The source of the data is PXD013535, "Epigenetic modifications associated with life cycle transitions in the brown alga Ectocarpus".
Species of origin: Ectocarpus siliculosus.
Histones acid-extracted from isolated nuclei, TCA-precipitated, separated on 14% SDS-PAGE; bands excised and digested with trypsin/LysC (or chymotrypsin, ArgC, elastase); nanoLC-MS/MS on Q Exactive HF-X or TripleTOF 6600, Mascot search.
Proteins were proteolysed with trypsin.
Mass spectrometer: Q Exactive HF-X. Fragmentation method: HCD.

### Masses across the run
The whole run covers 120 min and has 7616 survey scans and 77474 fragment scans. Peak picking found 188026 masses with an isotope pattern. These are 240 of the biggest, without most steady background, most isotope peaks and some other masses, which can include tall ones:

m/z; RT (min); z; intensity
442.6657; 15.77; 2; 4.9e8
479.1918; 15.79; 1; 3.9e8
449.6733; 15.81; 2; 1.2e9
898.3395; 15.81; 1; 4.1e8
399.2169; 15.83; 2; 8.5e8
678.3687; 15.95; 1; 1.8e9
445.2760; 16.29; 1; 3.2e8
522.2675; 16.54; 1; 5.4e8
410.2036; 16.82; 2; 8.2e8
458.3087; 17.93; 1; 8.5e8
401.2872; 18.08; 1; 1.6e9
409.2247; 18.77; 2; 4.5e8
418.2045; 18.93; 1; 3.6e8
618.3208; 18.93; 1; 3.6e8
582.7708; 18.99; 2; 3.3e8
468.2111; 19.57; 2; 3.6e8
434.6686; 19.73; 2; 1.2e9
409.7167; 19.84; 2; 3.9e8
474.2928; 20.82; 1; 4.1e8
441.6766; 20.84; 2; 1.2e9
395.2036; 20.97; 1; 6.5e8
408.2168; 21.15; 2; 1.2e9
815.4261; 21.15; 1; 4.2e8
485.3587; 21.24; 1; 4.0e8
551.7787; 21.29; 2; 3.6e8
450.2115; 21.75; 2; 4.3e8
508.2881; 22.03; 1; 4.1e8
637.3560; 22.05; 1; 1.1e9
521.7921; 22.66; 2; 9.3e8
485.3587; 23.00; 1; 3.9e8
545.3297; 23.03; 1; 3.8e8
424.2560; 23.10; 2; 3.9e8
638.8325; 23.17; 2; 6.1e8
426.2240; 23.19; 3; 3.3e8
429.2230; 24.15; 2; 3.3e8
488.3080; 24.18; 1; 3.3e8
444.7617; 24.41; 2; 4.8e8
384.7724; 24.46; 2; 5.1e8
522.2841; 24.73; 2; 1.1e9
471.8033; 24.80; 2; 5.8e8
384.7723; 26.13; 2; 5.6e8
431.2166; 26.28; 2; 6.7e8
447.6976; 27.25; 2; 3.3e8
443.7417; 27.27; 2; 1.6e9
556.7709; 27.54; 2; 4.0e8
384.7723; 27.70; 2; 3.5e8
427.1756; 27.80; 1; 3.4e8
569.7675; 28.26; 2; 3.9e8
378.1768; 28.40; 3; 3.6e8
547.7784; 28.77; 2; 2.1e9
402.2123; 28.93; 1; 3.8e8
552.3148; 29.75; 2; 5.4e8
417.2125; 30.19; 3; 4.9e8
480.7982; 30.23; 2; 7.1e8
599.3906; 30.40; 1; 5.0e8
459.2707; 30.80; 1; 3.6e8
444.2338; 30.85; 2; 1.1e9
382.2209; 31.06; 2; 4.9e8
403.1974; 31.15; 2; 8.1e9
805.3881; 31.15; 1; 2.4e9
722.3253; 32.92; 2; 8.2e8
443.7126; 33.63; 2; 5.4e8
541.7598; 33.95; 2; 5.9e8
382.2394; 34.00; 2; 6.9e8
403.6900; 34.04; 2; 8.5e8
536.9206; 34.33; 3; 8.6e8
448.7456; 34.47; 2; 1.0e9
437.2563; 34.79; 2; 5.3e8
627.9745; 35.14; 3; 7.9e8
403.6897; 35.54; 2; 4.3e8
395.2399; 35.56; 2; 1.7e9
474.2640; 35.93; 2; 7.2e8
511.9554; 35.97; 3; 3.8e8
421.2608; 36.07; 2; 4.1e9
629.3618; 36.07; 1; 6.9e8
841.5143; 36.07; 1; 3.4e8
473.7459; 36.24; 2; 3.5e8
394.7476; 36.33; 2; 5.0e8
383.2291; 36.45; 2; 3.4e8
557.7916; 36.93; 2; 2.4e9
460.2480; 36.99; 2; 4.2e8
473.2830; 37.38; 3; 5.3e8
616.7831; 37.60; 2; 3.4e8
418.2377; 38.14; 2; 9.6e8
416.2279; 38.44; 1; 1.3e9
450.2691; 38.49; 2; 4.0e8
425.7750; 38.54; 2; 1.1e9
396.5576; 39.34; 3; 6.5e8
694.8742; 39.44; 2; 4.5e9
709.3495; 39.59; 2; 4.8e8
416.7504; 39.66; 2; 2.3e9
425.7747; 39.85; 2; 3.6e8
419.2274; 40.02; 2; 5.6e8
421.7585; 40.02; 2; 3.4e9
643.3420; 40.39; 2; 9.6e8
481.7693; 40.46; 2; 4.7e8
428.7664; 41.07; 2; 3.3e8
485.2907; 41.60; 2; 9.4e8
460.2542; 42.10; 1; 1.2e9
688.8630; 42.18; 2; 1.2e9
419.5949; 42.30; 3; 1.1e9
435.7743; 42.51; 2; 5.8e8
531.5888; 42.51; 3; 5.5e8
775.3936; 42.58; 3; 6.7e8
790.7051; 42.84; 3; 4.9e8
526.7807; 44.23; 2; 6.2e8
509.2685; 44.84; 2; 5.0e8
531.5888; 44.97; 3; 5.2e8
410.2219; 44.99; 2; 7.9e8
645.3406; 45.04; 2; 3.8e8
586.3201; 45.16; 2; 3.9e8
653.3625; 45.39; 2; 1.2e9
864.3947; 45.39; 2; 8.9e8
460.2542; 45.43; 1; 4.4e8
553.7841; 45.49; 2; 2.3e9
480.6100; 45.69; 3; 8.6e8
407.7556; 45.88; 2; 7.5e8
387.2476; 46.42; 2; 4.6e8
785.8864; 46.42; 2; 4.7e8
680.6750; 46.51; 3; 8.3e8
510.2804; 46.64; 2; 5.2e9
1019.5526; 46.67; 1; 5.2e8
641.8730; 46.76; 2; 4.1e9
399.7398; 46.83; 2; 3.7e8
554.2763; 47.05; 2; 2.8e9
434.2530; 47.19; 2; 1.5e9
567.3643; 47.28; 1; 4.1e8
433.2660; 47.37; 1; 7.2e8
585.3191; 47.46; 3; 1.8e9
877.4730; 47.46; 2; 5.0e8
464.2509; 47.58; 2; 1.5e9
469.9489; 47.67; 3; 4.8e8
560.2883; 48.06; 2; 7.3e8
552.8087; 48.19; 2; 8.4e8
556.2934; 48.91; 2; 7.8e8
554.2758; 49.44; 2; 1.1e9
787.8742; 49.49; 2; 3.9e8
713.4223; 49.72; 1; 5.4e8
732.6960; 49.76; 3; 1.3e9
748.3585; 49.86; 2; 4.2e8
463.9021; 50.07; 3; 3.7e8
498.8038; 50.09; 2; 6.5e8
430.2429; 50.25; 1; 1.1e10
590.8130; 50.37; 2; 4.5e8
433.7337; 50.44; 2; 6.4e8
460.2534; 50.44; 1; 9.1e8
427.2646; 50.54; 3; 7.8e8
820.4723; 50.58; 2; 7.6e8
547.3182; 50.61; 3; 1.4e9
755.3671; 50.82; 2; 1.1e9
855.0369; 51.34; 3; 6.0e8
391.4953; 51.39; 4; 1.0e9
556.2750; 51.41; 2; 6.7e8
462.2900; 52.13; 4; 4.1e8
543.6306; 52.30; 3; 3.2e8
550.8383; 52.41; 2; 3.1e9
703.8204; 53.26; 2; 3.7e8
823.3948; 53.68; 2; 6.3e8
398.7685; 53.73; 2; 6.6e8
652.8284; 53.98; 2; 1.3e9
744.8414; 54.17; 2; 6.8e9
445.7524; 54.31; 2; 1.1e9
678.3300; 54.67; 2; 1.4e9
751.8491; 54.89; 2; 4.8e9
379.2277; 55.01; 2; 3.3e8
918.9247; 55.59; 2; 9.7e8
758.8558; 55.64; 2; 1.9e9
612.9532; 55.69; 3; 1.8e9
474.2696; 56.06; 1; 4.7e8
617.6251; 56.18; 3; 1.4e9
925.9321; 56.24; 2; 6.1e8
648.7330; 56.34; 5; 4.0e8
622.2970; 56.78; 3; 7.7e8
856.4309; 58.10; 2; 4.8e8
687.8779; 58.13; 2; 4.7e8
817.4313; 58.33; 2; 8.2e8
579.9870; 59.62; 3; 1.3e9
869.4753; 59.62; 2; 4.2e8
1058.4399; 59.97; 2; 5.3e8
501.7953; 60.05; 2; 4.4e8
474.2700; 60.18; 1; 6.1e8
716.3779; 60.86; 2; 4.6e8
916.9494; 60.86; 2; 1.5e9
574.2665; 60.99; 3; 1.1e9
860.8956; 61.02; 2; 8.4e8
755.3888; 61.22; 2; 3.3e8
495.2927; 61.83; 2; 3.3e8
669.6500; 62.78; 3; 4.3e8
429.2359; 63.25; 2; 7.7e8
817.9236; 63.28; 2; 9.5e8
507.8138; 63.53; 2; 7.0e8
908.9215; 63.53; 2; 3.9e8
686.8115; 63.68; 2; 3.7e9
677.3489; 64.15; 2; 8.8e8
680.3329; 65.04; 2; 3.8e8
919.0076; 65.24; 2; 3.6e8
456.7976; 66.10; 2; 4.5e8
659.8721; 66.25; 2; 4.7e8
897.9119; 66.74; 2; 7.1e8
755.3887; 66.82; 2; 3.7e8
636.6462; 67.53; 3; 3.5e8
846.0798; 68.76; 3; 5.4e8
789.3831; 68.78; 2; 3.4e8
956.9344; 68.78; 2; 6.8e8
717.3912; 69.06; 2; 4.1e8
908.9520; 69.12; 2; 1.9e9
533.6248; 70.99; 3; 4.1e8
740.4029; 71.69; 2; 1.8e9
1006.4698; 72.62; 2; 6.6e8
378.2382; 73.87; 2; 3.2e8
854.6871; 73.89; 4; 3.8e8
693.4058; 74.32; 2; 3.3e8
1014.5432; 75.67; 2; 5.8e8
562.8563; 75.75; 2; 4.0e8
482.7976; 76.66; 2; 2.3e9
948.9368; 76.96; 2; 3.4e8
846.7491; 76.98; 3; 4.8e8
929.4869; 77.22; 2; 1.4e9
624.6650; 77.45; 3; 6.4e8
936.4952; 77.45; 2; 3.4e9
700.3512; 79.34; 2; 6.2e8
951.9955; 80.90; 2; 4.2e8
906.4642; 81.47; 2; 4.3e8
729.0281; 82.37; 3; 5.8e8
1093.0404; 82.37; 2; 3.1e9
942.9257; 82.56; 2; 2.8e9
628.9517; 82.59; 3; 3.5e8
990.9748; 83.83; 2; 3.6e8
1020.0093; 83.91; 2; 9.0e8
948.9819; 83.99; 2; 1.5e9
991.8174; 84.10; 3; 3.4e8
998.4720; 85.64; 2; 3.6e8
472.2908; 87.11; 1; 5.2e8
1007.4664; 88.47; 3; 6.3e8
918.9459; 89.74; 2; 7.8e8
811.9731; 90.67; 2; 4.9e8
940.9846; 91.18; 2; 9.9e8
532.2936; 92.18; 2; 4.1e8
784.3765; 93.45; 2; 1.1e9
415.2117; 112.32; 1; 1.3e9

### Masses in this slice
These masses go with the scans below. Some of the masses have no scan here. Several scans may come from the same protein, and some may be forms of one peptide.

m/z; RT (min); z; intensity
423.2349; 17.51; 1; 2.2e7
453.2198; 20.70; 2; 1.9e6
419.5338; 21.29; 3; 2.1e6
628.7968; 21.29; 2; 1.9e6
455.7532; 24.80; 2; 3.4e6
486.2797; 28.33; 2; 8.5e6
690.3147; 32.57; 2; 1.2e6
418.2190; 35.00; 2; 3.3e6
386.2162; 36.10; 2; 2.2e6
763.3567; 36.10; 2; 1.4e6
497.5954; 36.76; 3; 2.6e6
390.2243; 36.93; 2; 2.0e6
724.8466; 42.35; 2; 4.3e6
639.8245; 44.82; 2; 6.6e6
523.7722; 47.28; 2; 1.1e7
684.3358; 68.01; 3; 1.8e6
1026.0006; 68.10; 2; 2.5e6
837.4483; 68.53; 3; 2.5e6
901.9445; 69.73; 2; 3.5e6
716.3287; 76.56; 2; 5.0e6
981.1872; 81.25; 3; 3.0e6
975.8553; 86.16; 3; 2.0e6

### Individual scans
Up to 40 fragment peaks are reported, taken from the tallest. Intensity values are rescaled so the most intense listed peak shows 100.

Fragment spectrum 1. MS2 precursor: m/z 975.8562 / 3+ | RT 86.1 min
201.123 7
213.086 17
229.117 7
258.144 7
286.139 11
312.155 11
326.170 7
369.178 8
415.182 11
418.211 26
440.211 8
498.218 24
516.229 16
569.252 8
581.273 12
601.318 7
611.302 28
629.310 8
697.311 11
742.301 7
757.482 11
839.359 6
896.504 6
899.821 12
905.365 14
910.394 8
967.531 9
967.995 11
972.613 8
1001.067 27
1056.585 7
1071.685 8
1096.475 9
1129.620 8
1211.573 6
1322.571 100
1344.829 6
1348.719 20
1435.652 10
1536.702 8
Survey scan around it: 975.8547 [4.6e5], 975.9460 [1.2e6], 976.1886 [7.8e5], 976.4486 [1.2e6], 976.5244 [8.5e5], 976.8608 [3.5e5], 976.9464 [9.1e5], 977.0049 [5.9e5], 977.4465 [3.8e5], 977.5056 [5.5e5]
Ranking:
1. VEPDVQEQPLSMDISSVVSKPITVLSK (prob. 0.90)
From: Uncharacterized protein (Esi_0000_0084, D8LAY0)
Marked peaks:
201.123,a2
229.117,b2
326.170,b3
757.482,y7
899.821,y25(3+)
972.613,y9
1001.067,y19(2+)
1056.585,y20-NH3(2+)
1071.685,y10
1129.620,y21(2+)
1344.829,y13

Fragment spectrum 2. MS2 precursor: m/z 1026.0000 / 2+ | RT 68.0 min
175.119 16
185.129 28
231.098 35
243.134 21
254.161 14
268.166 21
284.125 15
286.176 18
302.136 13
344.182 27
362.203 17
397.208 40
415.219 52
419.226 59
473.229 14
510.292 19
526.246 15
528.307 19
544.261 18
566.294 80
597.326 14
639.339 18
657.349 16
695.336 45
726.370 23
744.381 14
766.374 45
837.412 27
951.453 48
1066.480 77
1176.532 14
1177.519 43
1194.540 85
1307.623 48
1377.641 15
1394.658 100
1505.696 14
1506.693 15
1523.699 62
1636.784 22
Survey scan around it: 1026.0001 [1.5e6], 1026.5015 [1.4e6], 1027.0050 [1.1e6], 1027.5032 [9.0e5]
Ranking:
1. LATELESLQDNAAEFGSQK (prob. 0.99)
From: Uncharacterized protein (Esi_0046_0075, D7G1W5)
Marked peaks:
185.129,b2
231.098,int(TE)
243.134,int(EL)
268.166,b3-H2O
284.125,int(ATE-H2O)
286.176,b3
302.136,int(ATE)
344.182,int(TEL)
362.203,y3
397.208,b4-H2O
415.219,b4
419.226,y4
510.292,b5-H2O
528.307,b5
566.294,y5
639.339,b6-H2O
657.349,b6
695.336,y6
726.370,b7-H2O
744.381,b7
766.374,y7
837.412,y8
951.453,y9
1066.480,y10
1176.532,y11-H2O
1177.519,y11-NH3
1194.540,y11
1307.623,y12
1377.641,y13-NH3
1394.658,y13
1505.696,y14-H2O
1506.693,y14-H2O M+1
1523.699,y14
1636.784,y15

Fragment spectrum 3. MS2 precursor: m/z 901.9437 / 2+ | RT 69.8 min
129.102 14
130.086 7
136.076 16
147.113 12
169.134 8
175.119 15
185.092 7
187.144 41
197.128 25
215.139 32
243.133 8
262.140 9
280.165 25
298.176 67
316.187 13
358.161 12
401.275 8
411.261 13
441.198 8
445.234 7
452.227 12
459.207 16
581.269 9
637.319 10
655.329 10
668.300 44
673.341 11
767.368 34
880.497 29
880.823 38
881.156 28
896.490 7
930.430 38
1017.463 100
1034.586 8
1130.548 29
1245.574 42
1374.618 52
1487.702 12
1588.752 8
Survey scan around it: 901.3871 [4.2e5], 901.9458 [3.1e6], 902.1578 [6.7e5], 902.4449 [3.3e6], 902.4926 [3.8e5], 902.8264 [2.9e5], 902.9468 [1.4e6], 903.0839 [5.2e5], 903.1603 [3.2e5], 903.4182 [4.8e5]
Ranking:
1. LTTIEDISYVSENYR (prob. 0.99)
From: Uncharacterized protein (Esi_0046_0075, D7G1W5)
Marked peaks:
136.076,Y immonium
175.119,y1
187.144,a2
197.128,b2-H2O
215.139,b2
243.133,int(IE)
298.176,b3-H2O
316.187,b3
358.161,int(IED)
411.261,b4-H2O
452.227,y3
459.207,int(TIED)
581.269,y4
655.329,b6-H2O
668.300,y5
673.341,b6
767.368,y6
930.430,y7
1017.463,y8
1130.548,y9
1245.574,y10
1374.618,y11
1487.702,y12
1588.752,y13

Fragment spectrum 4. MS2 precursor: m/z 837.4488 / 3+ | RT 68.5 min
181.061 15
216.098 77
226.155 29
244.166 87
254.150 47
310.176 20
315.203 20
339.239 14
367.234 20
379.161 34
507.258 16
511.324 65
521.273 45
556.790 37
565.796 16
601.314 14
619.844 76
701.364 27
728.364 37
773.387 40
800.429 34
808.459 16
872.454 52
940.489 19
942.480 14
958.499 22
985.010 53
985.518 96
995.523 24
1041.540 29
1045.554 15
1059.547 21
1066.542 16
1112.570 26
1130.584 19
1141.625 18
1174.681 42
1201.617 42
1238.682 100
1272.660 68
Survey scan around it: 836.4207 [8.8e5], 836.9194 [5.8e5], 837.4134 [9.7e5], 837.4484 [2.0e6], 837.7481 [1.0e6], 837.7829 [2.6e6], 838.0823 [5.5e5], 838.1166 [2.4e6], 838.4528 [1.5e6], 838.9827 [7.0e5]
Ranking:
1. VTLSHYVSATAAAPGVLVM[Oxidation]DPVAPK (prob. 0.99)
From: Uncharacterized protein (Esi_0000_0084, D8LAY0)
Marked peaks:
226.155,y2-H2O
244.166,y2
254.150,int(PGV)
315.203,y3
367.234,int(PGVL)
511.324,y5
521.273,b10-H2O(2+)
556.790,b11-H2O(2+)
565.796,b11(2+)
601.314,b12(2+)
619.844,y12(2+)
701.364,b6
773.387,y7
800.429,b7
808.459,y8-CH4SO
872.454,y8
940.489,b9-H2O
958.499,b9
1041.540,b10-H2O
1059.547,b10
1112.570,b11-H2O
1130.584,b11
1141.625,y11
1174.681,y12-CH4SO
1201.617,b12
1238.682,y12
1272.660,b13

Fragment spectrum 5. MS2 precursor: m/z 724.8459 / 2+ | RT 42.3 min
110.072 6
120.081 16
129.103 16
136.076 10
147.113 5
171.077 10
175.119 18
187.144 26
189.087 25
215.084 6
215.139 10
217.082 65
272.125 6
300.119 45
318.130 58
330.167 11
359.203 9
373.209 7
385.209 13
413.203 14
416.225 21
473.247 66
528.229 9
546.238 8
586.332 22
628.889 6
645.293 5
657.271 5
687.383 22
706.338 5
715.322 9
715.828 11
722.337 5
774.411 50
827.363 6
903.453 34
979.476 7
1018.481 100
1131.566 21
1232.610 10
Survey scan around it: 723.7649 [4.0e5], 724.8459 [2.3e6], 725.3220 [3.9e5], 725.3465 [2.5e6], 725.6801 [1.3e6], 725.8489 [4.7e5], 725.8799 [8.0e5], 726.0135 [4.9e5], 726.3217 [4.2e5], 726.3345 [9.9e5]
Ranking:
1. TDTIDESTIGGPSR (prob. 0.99)
From: Uncharacterized protein (Esi_0000_0084, D8LAY0)
Marked peaks:
175.119,y1
187.144,int(TI-CO)
189.087,a2
215.139,int(TI)
217.082,b2
300.119,b3-H2O
318.130,b3
330.167,int(DTI)
359.203,y3
413.203,b4-H2O
416.225,y4
473.247,y5
528.229,b5-H2O
546.238,b5
586.332,y6
657.271,b6-H2O
687.383,y7
774.411,y8
903.453,y9
1018.481,y10
1131.566,y11
1232.610,y12

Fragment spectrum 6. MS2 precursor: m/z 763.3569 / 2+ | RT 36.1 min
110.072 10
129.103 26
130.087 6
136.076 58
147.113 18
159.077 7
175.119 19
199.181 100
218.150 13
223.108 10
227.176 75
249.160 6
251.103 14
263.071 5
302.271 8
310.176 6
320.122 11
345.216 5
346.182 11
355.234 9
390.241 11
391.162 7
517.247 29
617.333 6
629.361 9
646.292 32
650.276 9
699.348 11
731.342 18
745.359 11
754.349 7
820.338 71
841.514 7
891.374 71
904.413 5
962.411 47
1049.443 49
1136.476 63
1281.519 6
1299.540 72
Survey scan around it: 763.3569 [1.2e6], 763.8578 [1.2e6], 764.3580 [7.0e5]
Ranking:
1. LIYSSAAC[Propionamide]EGNGGGR (prob. 0.90)
From: Uncharacterized protein (Esi_0046_0075, D7G1W5)
Marked peaks:
136.076,Y immonium
159.077,int(SA)
175.119,y1
199.181,a2
223.108,int(YS-CO)
227.176,b2
251.103,int(YS)
346.182,y4
390.241,b3
517.247,y6
617.333,b6-H2O
646.292,y7
650.276,y13(2+)
754.349,precursor-H2O(2+)
820.338,y8
891.374,y9
962.411,y10
1049.443,y11
1136.476,y12
1281.519,y13-H2O
1299.540,y13

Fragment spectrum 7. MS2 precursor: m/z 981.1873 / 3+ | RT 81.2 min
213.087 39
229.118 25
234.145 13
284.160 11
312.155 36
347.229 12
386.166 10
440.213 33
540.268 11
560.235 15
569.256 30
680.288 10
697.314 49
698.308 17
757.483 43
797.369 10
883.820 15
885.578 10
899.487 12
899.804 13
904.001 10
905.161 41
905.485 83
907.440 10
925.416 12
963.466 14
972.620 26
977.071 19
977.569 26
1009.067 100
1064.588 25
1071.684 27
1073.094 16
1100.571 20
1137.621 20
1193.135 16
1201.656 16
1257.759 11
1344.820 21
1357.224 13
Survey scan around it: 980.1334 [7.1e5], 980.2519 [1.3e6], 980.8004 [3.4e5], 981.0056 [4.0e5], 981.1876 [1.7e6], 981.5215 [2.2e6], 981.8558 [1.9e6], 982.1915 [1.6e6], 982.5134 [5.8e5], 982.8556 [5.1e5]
Compared with scan 1, the neutral mass is about 15.99 Da heavier. The peaks in common include scan 1's b2, y7, y9, y10 and y13. Shifted by that mass, divided by the ion's charge: scan 1's y19(2+) to 1009.067, y21(2+) to 1137.621.
Ranking:
1. VEPDVQEQPLSM[Oxidation]DISSVVSKPITVLSK (prob. 0.99)
From: Uncharacterized protein (Esi_0000_0084, D8LAY0)
Marked peaks:
213.087,int(PD)
229.118,b2
234.145,y2
312.155,int(PDV)
347.229,y3
386.166,int(QEQ)
440.213,int(PDVQ)
540.268,b5
569.256,int(PDVQE)
697.314,int(PDVQEQ)
757.483,y7
797.369,b7
885.578,y8
904.001,y17(2+)
925.416,b8
972.620,y9
977.071,y19-CH4SO(2+)
977.569,y19-CH4SO(2+) M+1
1009.067,y19(2+)
1064.588,y20-NH3(2+)
1071.684,y10
1073.094,y20(2+)
1137.621,y21(2+)
1193.135,y22-NH3(2+)
1201.656,y22(2+)
1344.820,y13
1357.224,y25(2+)

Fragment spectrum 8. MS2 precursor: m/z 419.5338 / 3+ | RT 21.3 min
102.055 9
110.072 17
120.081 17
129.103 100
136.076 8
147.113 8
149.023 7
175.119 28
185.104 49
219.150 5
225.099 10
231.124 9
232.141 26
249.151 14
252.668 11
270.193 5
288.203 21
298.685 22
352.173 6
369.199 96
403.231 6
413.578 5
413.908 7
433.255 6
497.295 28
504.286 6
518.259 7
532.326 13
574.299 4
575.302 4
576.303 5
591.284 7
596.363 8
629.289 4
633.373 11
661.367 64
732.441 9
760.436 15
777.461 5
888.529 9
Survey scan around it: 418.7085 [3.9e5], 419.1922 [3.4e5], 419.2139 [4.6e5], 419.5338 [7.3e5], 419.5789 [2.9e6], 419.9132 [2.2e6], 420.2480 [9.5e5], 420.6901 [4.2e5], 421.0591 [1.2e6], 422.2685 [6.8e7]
Ranking:
1. LSHSGEQDDLR (prob. 0.90)
From: Uncharacterized protein (Esi_0046_0075, D7G1W5)
Marked peaks:
102.055,E immonium
110.072,H immonium
175.119,y1
288.203,y2
403.231,y3
518.259,y4
629.289,y5-NH3
Probably co-isolated: LRYVEVKHGR, 3+, precursor 419.58. Ions: y2 232.141, b2 270.193, y3 369.199, b3 433.255, y4 497.295, b4 532.326, y5 596.363, b5 661.367, b6 760.436, b7 888.529

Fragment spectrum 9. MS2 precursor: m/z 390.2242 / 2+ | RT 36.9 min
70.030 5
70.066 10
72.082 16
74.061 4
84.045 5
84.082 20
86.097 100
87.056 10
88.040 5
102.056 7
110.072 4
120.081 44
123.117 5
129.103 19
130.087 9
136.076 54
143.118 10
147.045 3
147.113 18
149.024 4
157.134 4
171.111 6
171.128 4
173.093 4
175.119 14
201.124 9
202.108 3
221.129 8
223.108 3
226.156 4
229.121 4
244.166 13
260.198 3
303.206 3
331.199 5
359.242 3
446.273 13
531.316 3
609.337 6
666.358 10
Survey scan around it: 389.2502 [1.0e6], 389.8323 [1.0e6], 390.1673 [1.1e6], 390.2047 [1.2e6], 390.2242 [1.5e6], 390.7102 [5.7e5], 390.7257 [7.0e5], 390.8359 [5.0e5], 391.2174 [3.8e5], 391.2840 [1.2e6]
Ranking: not identified

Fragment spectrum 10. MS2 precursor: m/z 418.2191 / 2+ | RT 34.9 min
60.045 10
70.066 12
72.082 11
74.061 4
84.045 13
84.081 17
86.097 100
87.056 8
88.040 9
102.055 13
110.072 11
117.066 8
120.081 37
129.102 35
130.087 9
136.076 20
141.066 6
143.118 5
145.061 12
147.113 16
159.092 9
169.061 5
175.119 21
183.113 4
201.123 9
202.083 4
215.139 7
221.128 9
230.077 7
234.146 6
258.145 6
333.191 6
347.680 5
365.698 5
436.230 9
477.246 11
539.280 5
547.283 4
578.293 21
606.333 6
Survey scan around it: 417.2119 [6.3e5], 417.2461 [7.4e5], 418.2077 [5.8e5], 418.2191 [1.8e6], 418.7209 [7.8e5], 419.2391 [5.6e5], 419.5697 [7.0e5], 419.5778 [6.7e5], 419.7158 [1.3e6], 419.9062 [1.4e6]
Ranking:
1. SGLTGSWK (prob. 0.99)
From: Uncharacterized protein (Esi_0046_0075, D7G1W5)
Marked peaks:
60.045,a1
74.061,T immonium
84.081,K-NH3 immonium
86.097,L/I immonium
117.066,a2
129.102,y1-H2O
130.087,y1-NH3
145.061,b2
147.113,y1
159.092,W immonium
215.139,int(LT)
258.145,b3
333.191,y2
365.698,y7-H2O(2+)
477.246,y4
578.293,y5

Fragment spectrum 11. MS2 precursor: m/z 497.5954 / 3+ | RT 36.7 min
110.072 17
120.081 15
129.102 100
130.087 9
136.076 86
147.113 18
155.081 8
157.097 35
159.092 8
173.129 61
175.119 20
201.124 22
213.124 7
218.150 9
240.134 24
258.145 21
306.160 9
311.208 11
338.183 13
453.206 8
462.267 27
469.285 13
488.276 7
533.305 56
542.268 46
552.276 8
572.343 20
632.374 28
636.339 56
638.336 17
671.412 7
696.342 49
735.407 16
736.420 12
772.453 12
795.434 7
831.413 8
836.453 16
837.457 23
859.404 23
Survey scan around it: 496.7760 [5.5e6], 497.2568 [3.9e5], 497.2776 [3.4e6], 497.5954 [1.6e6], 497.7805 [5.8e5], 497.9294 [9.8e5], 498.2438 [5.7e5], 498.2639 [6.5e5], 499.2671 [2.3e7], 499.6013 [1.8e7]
Ranking:
1. RGAAADPGYVASISR (prob. 0.90)
From: Uncharacterized protein (Esi_0000_0084, D8LAY0)
Marked peaks:
136.076,Y immonium
175.119,y1
240.134,int(VAS-H2O)
258.145,int(VAS)
462.267,y4
533.305,y5
542.268,b6
632.374,y6
696.342,b8
795.434,y7
831.413,a9
859.404,b9

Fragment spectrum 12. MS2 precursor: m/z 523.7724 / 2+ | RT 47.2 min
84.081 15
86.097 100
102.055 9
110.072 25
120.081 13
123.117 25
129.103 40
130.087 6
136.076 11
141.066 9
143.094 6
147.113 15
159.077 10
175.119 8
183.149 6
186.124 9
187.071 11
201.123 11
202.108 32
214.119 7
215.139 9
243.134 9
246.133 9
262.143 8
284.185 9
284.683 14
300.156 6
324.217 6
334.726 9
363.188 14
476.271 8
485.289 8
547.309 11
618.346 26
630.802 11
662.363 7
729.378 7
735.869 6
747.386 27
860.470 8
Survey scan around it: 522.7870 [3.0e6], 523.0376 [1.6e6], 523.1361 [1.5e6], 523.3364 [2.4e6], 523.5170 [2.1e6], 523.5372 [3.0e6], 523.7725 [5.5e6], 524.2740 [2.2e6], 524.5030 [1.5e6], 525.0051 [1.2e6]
Ranking:
1. ADIEAALTDK (prob. 0.99)
From: Uncharacterized protein (Esi_0000_0084, D8LAY0)
Marked peaks:
84.081,K-NH3 immonium
86.097,L/I immonium
102.055,E immonium
129.103,y1-H2O
130.087,y1-NH3
147.113,y1
159.077,a2
187.071,b2
215.139,int(LT)
243.134,int(IE)
262.143,y2
300.156,b3
363.188,y3
476.271,y4
547.309,y5
618.346,y6
729.378,y7-H2O
747.386,y7
860.470,y8

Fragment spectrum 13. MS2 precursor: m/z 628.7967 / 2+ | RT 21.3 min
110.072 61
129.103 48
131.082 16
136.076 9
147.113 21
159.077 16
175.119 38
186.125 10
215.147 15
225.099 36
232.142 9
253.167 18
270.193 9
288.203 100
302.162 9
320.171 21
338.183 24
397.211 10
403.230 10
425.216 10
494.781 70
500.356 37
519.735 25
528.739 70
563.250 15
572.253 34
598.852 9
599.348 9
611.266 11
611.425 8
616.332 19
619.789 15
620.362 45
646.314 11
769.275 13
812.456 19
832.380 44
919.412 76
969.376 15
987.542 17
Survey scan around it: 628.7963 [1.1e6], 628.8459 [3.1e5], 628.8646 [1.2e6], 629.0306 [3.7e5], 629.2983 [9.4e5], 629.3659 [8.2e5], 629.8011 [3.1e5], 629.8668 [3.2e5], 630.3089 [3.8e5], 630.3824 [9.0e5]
The same neutral mass as scan 8, in a different charge state and at about the same time. The peaks in common include scan 8's y1, y2 and y3.
Ranking:
1. LSHSGEQDDLR (prob. 0.99)
From: Uncharacterized protein (Esi_0046_0075, D7G1W5)
Marked peaks:
110.072,H immonium
175.119,y1
225.099,int(SH)
270.193,y2-H2O
288.203,y2
320.171,b3-H2O
338.183,b3
403.230,y3
425.216,b4
519.735,y9-H2O(2+)
528.739,y9(2+)
563.250,y10-H2O(2+)
572.253,y10(2+)
619.789,precursor-H2O(2+)
646.314,y5
832.380,y7
919.412,y8

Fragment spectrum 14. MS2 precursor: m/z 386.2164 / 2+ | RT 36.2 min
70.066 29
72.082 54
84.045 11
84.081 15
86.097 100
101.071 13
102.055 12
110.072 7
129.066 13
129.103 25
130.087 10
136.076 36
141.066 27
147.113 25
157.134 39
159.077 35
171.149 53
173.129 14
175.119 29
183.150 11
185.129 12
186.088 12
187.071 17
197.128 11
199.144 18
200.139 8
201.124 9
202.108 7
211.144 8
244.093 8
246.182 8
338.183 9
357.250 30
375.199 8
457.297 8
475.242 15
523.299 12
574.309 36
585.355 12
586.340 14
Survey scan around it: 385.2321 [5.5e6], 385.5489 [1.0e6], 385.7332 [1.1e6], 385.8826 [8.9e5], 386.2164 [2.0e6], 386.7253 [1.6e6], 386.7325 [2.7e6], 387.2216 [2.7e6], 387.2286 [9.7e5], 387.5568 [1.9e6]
Ranking:
1. GEDLPLK (prob. 0.70)
From: Uncharacterized protein (Esi_0000_0084, D8LAY0), if the peptide is right
Marked peaks:
70.066,P immonium
84.045,E-H2O immonium
84.081,K-NH3 immonium
86.097,L/I immonium
102.055,E immonium
129.103,y1-H2O
130.087,y1-NH3
147.113,y1
159.077,a2
187.071,b2
357.250,y3
585.355,y5

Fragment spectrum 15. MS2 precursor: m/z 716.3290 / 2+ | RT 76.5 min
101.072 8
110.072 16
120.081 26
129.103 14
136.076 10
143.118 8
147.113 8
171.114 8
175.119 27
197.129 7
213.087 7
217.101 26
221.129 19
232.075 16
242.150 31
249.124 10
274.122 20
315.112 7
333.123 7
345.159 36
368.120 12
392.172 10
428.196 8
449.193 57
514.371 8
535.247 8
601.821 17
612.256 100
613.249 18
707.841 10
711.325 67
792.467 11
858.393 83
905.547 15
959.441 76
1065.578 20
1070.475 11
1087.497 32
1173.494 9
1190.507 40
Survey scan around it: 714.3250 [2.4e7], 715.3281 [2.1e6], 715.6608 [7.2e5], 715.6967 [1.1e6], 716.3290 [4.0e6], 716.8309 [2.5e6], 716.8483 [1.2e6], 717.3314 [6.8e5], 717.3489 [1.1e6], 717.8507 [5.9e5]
Ranking: not identified
A peptide near this m/z would explain some peaks: DDHC[Carbamidomethyl]LYDLLIR, 2+, precursor 716.85. Ions: y1 175.119, b3 368.120, y4 514.371, y6 792.467, y7 905.547, y8 1065.578

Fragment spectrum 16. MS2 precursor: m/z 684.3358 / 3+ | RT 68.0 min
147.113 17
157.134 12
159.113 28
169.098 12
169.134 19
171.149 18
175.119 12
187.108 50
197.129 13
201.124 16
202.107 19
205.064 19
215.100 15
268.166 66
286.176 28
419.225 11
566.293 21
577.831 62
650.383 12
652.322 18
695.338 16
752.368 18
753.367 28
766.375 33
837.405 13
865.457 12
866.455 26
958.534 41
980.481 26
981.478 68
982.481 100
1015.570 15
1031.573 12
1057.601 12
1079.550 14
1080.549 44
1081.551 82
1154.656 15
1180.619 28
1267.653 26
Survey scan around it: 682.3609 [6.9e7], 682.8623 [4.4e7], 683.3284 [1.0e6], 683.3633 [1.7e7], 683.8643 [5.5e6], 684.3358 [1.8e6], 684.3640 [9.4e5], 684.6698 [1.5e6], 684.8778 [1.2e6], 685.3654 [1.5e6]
The same neutral mass as scan 2, at another charge and at about the same time. Recurring here: that scan's b3, y4, y5, y6, y7 and y8.
Ranking:
1. LATELESLQDNAAEFGSQK (prob. 0.90)
From: Uncharacterized protein (Esi_0046_0075, D7G1W5)
Marked peaks:
147.113,y1
157.134,a2
268.166,b3-H2O
286.176,b3
419.225,y4
566.293,y5
695.338,y6
766.375,y7
837.405,y8

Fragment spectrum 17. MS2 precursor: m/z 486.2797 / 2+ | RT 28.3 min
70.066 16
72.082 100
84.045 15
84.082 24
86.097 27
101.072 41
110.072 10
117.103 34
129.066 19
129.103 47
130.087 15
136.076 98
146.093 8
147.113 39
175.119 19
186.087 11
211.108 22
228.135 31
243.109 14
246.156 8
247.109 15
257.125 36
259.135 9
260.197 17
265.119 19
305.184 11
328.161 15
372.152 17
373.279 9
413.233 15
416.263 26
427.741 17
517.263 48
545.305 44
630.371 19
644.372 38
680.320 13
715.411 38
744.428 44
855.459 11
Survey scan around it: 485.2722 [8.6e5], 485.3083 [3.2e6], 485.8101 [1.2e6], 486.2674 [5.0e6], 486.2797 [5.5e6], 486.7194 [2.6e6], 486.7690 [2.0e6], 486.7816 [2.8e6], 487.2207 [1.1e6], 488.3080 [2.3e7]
Ranking:
1. VQNQEILK (prob. 0.90)
From: Uncharacterized protein (Esi_0000_0084, D8LAY0)
Marked peaks:
72.082,V immonium
84.045,E-H2O immonium
84.082,K-NH3 immonium
86.097,L/I immonium
101.072,Q immonium
129.103,y1-H2O
130.087,y1-NH3
147.113,y1
211.108,b2-NH3
228.135,b2
260.197,y2
372.152,int(NQE)
373.279,y3
427.741,y7-H2O(2+)
744.428,y6
855.459,y7-NH3

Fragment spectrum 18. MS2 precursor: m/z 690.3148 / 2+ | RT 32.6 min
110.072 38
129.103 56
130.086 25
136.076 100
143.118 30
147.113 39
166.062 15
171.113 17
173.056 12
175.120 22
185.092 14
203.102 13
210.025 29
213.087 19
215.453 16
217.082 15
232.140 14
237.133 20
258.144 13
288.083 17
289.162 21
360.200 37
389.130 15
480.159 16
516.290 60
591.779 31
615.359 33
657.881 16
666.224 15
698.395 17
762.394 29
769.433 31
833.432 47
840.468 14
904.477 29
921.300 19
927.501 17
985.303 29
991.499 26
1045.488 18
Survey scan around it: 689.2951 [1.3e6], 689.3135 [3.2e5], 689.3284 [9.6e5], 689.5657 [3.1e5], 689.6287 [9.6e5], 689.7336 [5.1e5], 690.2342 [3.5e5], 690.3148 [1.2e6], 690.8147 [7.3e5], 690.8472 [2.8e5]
Ranking:
1. GDDTSAAM[Oxidation]VGVAGGR (prob. 0.99)
From: Uncharacterized protein (Esi_0046_0075, D7G1W5)
Marked peaks:
173.056,b2
175.120,y1
232.140,y2
288.083,b3
289.162,y3
360.200,y4
389.130,b4
516.290,y6
615.359,y7
698.395,y8-CH4SO
762.394,y8
769.433,y9-CH4SO
833.432,y9
840.468,y10-CH4SO
904.477,y10
927.501,y11-CH4SO
991.499,y11

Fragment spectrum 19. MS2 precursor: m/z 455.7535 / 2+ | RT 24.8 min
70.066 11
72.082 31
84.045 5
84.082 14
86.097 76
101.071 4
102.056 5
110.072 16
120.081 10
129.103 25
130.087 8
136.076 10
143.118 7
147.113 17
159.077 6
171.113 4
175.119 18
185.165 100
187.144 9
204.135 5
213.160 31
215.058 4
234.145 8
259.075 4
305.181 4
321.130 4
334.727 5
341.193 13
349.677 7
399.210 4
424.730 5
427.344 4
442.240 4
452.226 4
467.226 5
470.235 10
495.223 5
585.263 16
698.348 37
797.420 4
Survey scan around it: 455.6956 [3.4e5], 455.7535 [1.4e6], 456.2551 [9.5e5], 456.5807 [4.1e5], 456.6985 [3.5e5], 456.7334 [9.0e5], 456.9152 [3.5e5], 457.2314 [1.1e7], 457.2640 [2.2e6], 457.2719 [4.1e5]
Ranking:
1. LVIDEHGK (prob. 0.99)
From: Uncharacterized protein (Esi_0000_0084, D8LAY0)
Marked peaks:
72.082,V immonium
84.045,E-H2O immonium
84.082,K-NH3 immonium
86.097,L/I immonium
102.056,E immonium
110.072,H immonium
129.103,y1-H2O
130.087,y1-NH3
147.113,y1
185.165,a2
204.135,y2
213.160,b2
341.193,y3
349.677,y6(2+)
399.210,y7(2+)
452.226,y4-H2O
470.235,y4
495.223,int(IDEH)
585.263,y5
698.348,y6
797.420,y7

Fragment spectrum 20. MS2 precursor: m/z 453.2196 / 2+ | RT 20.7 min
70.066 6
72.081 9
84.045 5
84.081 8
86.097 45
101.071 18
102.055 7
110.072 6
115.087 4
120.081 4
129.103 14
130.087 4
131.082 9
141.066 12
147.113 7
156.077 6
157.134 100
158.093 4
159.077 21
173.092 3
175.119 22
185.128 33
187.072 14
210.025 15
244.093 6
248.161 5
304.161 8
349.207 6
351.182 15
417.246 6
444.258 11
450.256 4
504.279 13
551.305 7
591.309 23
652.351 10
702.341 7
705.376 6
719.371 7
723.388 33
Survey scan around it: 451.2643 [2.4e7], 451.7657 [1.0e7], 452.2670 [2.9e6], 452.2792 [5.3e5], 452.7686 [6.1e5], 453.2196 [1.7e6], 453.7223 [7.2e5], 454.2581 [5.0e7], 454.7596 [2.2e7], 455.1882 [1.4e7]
Ranking:
1. ADQSSLER (prob. 0.98)
From: Uncharacterized protein (Esi_0000_0084, D8LAY0)
Marked peaks:
84.045,E-H2O immonium
86.097,L/I immonium
101.071,Q immonium
102.055,E immonium
158.093,y1-NH3
159.077,a2
175.119,y1
187.072,b2
304.161,y2
351.182,y6-H2O(2+)
417.246,y3
504.279,y4
591.309,y5
702.341,y6-NH3
719.371,y6

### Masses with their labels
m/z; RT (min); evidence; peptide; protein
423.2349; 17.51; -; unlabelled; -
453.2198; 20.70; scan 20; ADQSSLER; Uncharacterized protein (D8LAY0)
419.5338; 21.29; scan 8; LSHSGEQDDLR; Uncharacterized protein (D7G1W5)
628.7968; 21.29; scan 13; LSHSGEQDDLR; Uncharacterized protein (D7G1W5)
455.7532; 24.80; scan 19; LVIDEHGK; Uncharacterized protein (D8LAY0)
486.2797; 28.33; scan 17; VQNQEILK; Uncharacterized protein (D8LAY0)
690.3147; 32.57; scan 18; GDDTSAAM[Oxidation]VGVAGGR; Uncharacterized protein (D7G1W5)
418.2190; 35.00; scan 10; SGLTGSWK; Uncharacterized protein (D7G1W5)
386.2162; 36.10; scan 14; GEDLPLK (uncertain); Uncharacterized protein (D8LAY0), if the peptide is right
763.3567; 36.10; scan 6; LIYSSAAC[Propionamide]EGNGGGR; Uncharacterized protein (D7G1W5)
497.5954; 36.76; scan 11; RGAAADPGYVASISR; Uncharacterized protein (D8LAY0)
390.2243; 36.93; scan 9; unlabelled; -
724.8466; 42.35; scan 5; TDTIDESTIGGPSR; Uncharacterized protein (D8LAY0)
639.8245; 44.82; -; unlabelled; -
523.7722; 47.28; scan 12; ADIEAALTDK; Uncharacterized protein (D8LAY0)
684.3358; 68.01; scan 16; LATELESLQDNAAEFGSQK; Uncharacterized protein (D7G1W5)
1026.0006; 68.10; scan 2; LATELESLQDNAAEFGSQK; Uncharacterized protein (D7G1W5)
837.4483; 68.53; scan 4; VTLSHYVSATAAAPGVLVM[Oxidation]DPVAPK; Uncharacterized protein (D8LAY0)
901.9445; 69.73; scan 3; LTTIEDISYVSENYR; Uncharacterized protein (D7G1W5)
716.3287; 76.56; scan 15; unlabelled; -
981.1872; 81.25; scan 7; VEPDVQEQPLSM[Oxidation]DISSVVSKPITVLSK; Uncharacterized protein (D8LAY0)
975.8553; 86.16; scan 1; VEPDVQEQPLSMDISSVVSKPITVLSK; Uncharacterized protein (D8LAY0)

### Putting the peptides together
- Scans 1, 4, 5, 7, 11, 12, 17, 19 and 20: 8 peptides of Uncharacterized protein (Esi_0000_0084, D8LAY0). These scans cover residues 27-40, 82-106, 142-151, 217-224, 231-238, 253-279 and 300-322 of its 460 residues. Scan 14 may belong here too.
- Scans 2, 3, 6, 8, 10, 13, 16 and 18: 6 peptides of Uncharacterized protein (Esi_0046_0075, D7G1W5). These scans cover residues 16-57, 62-87 and 99-113 of its 153 residues.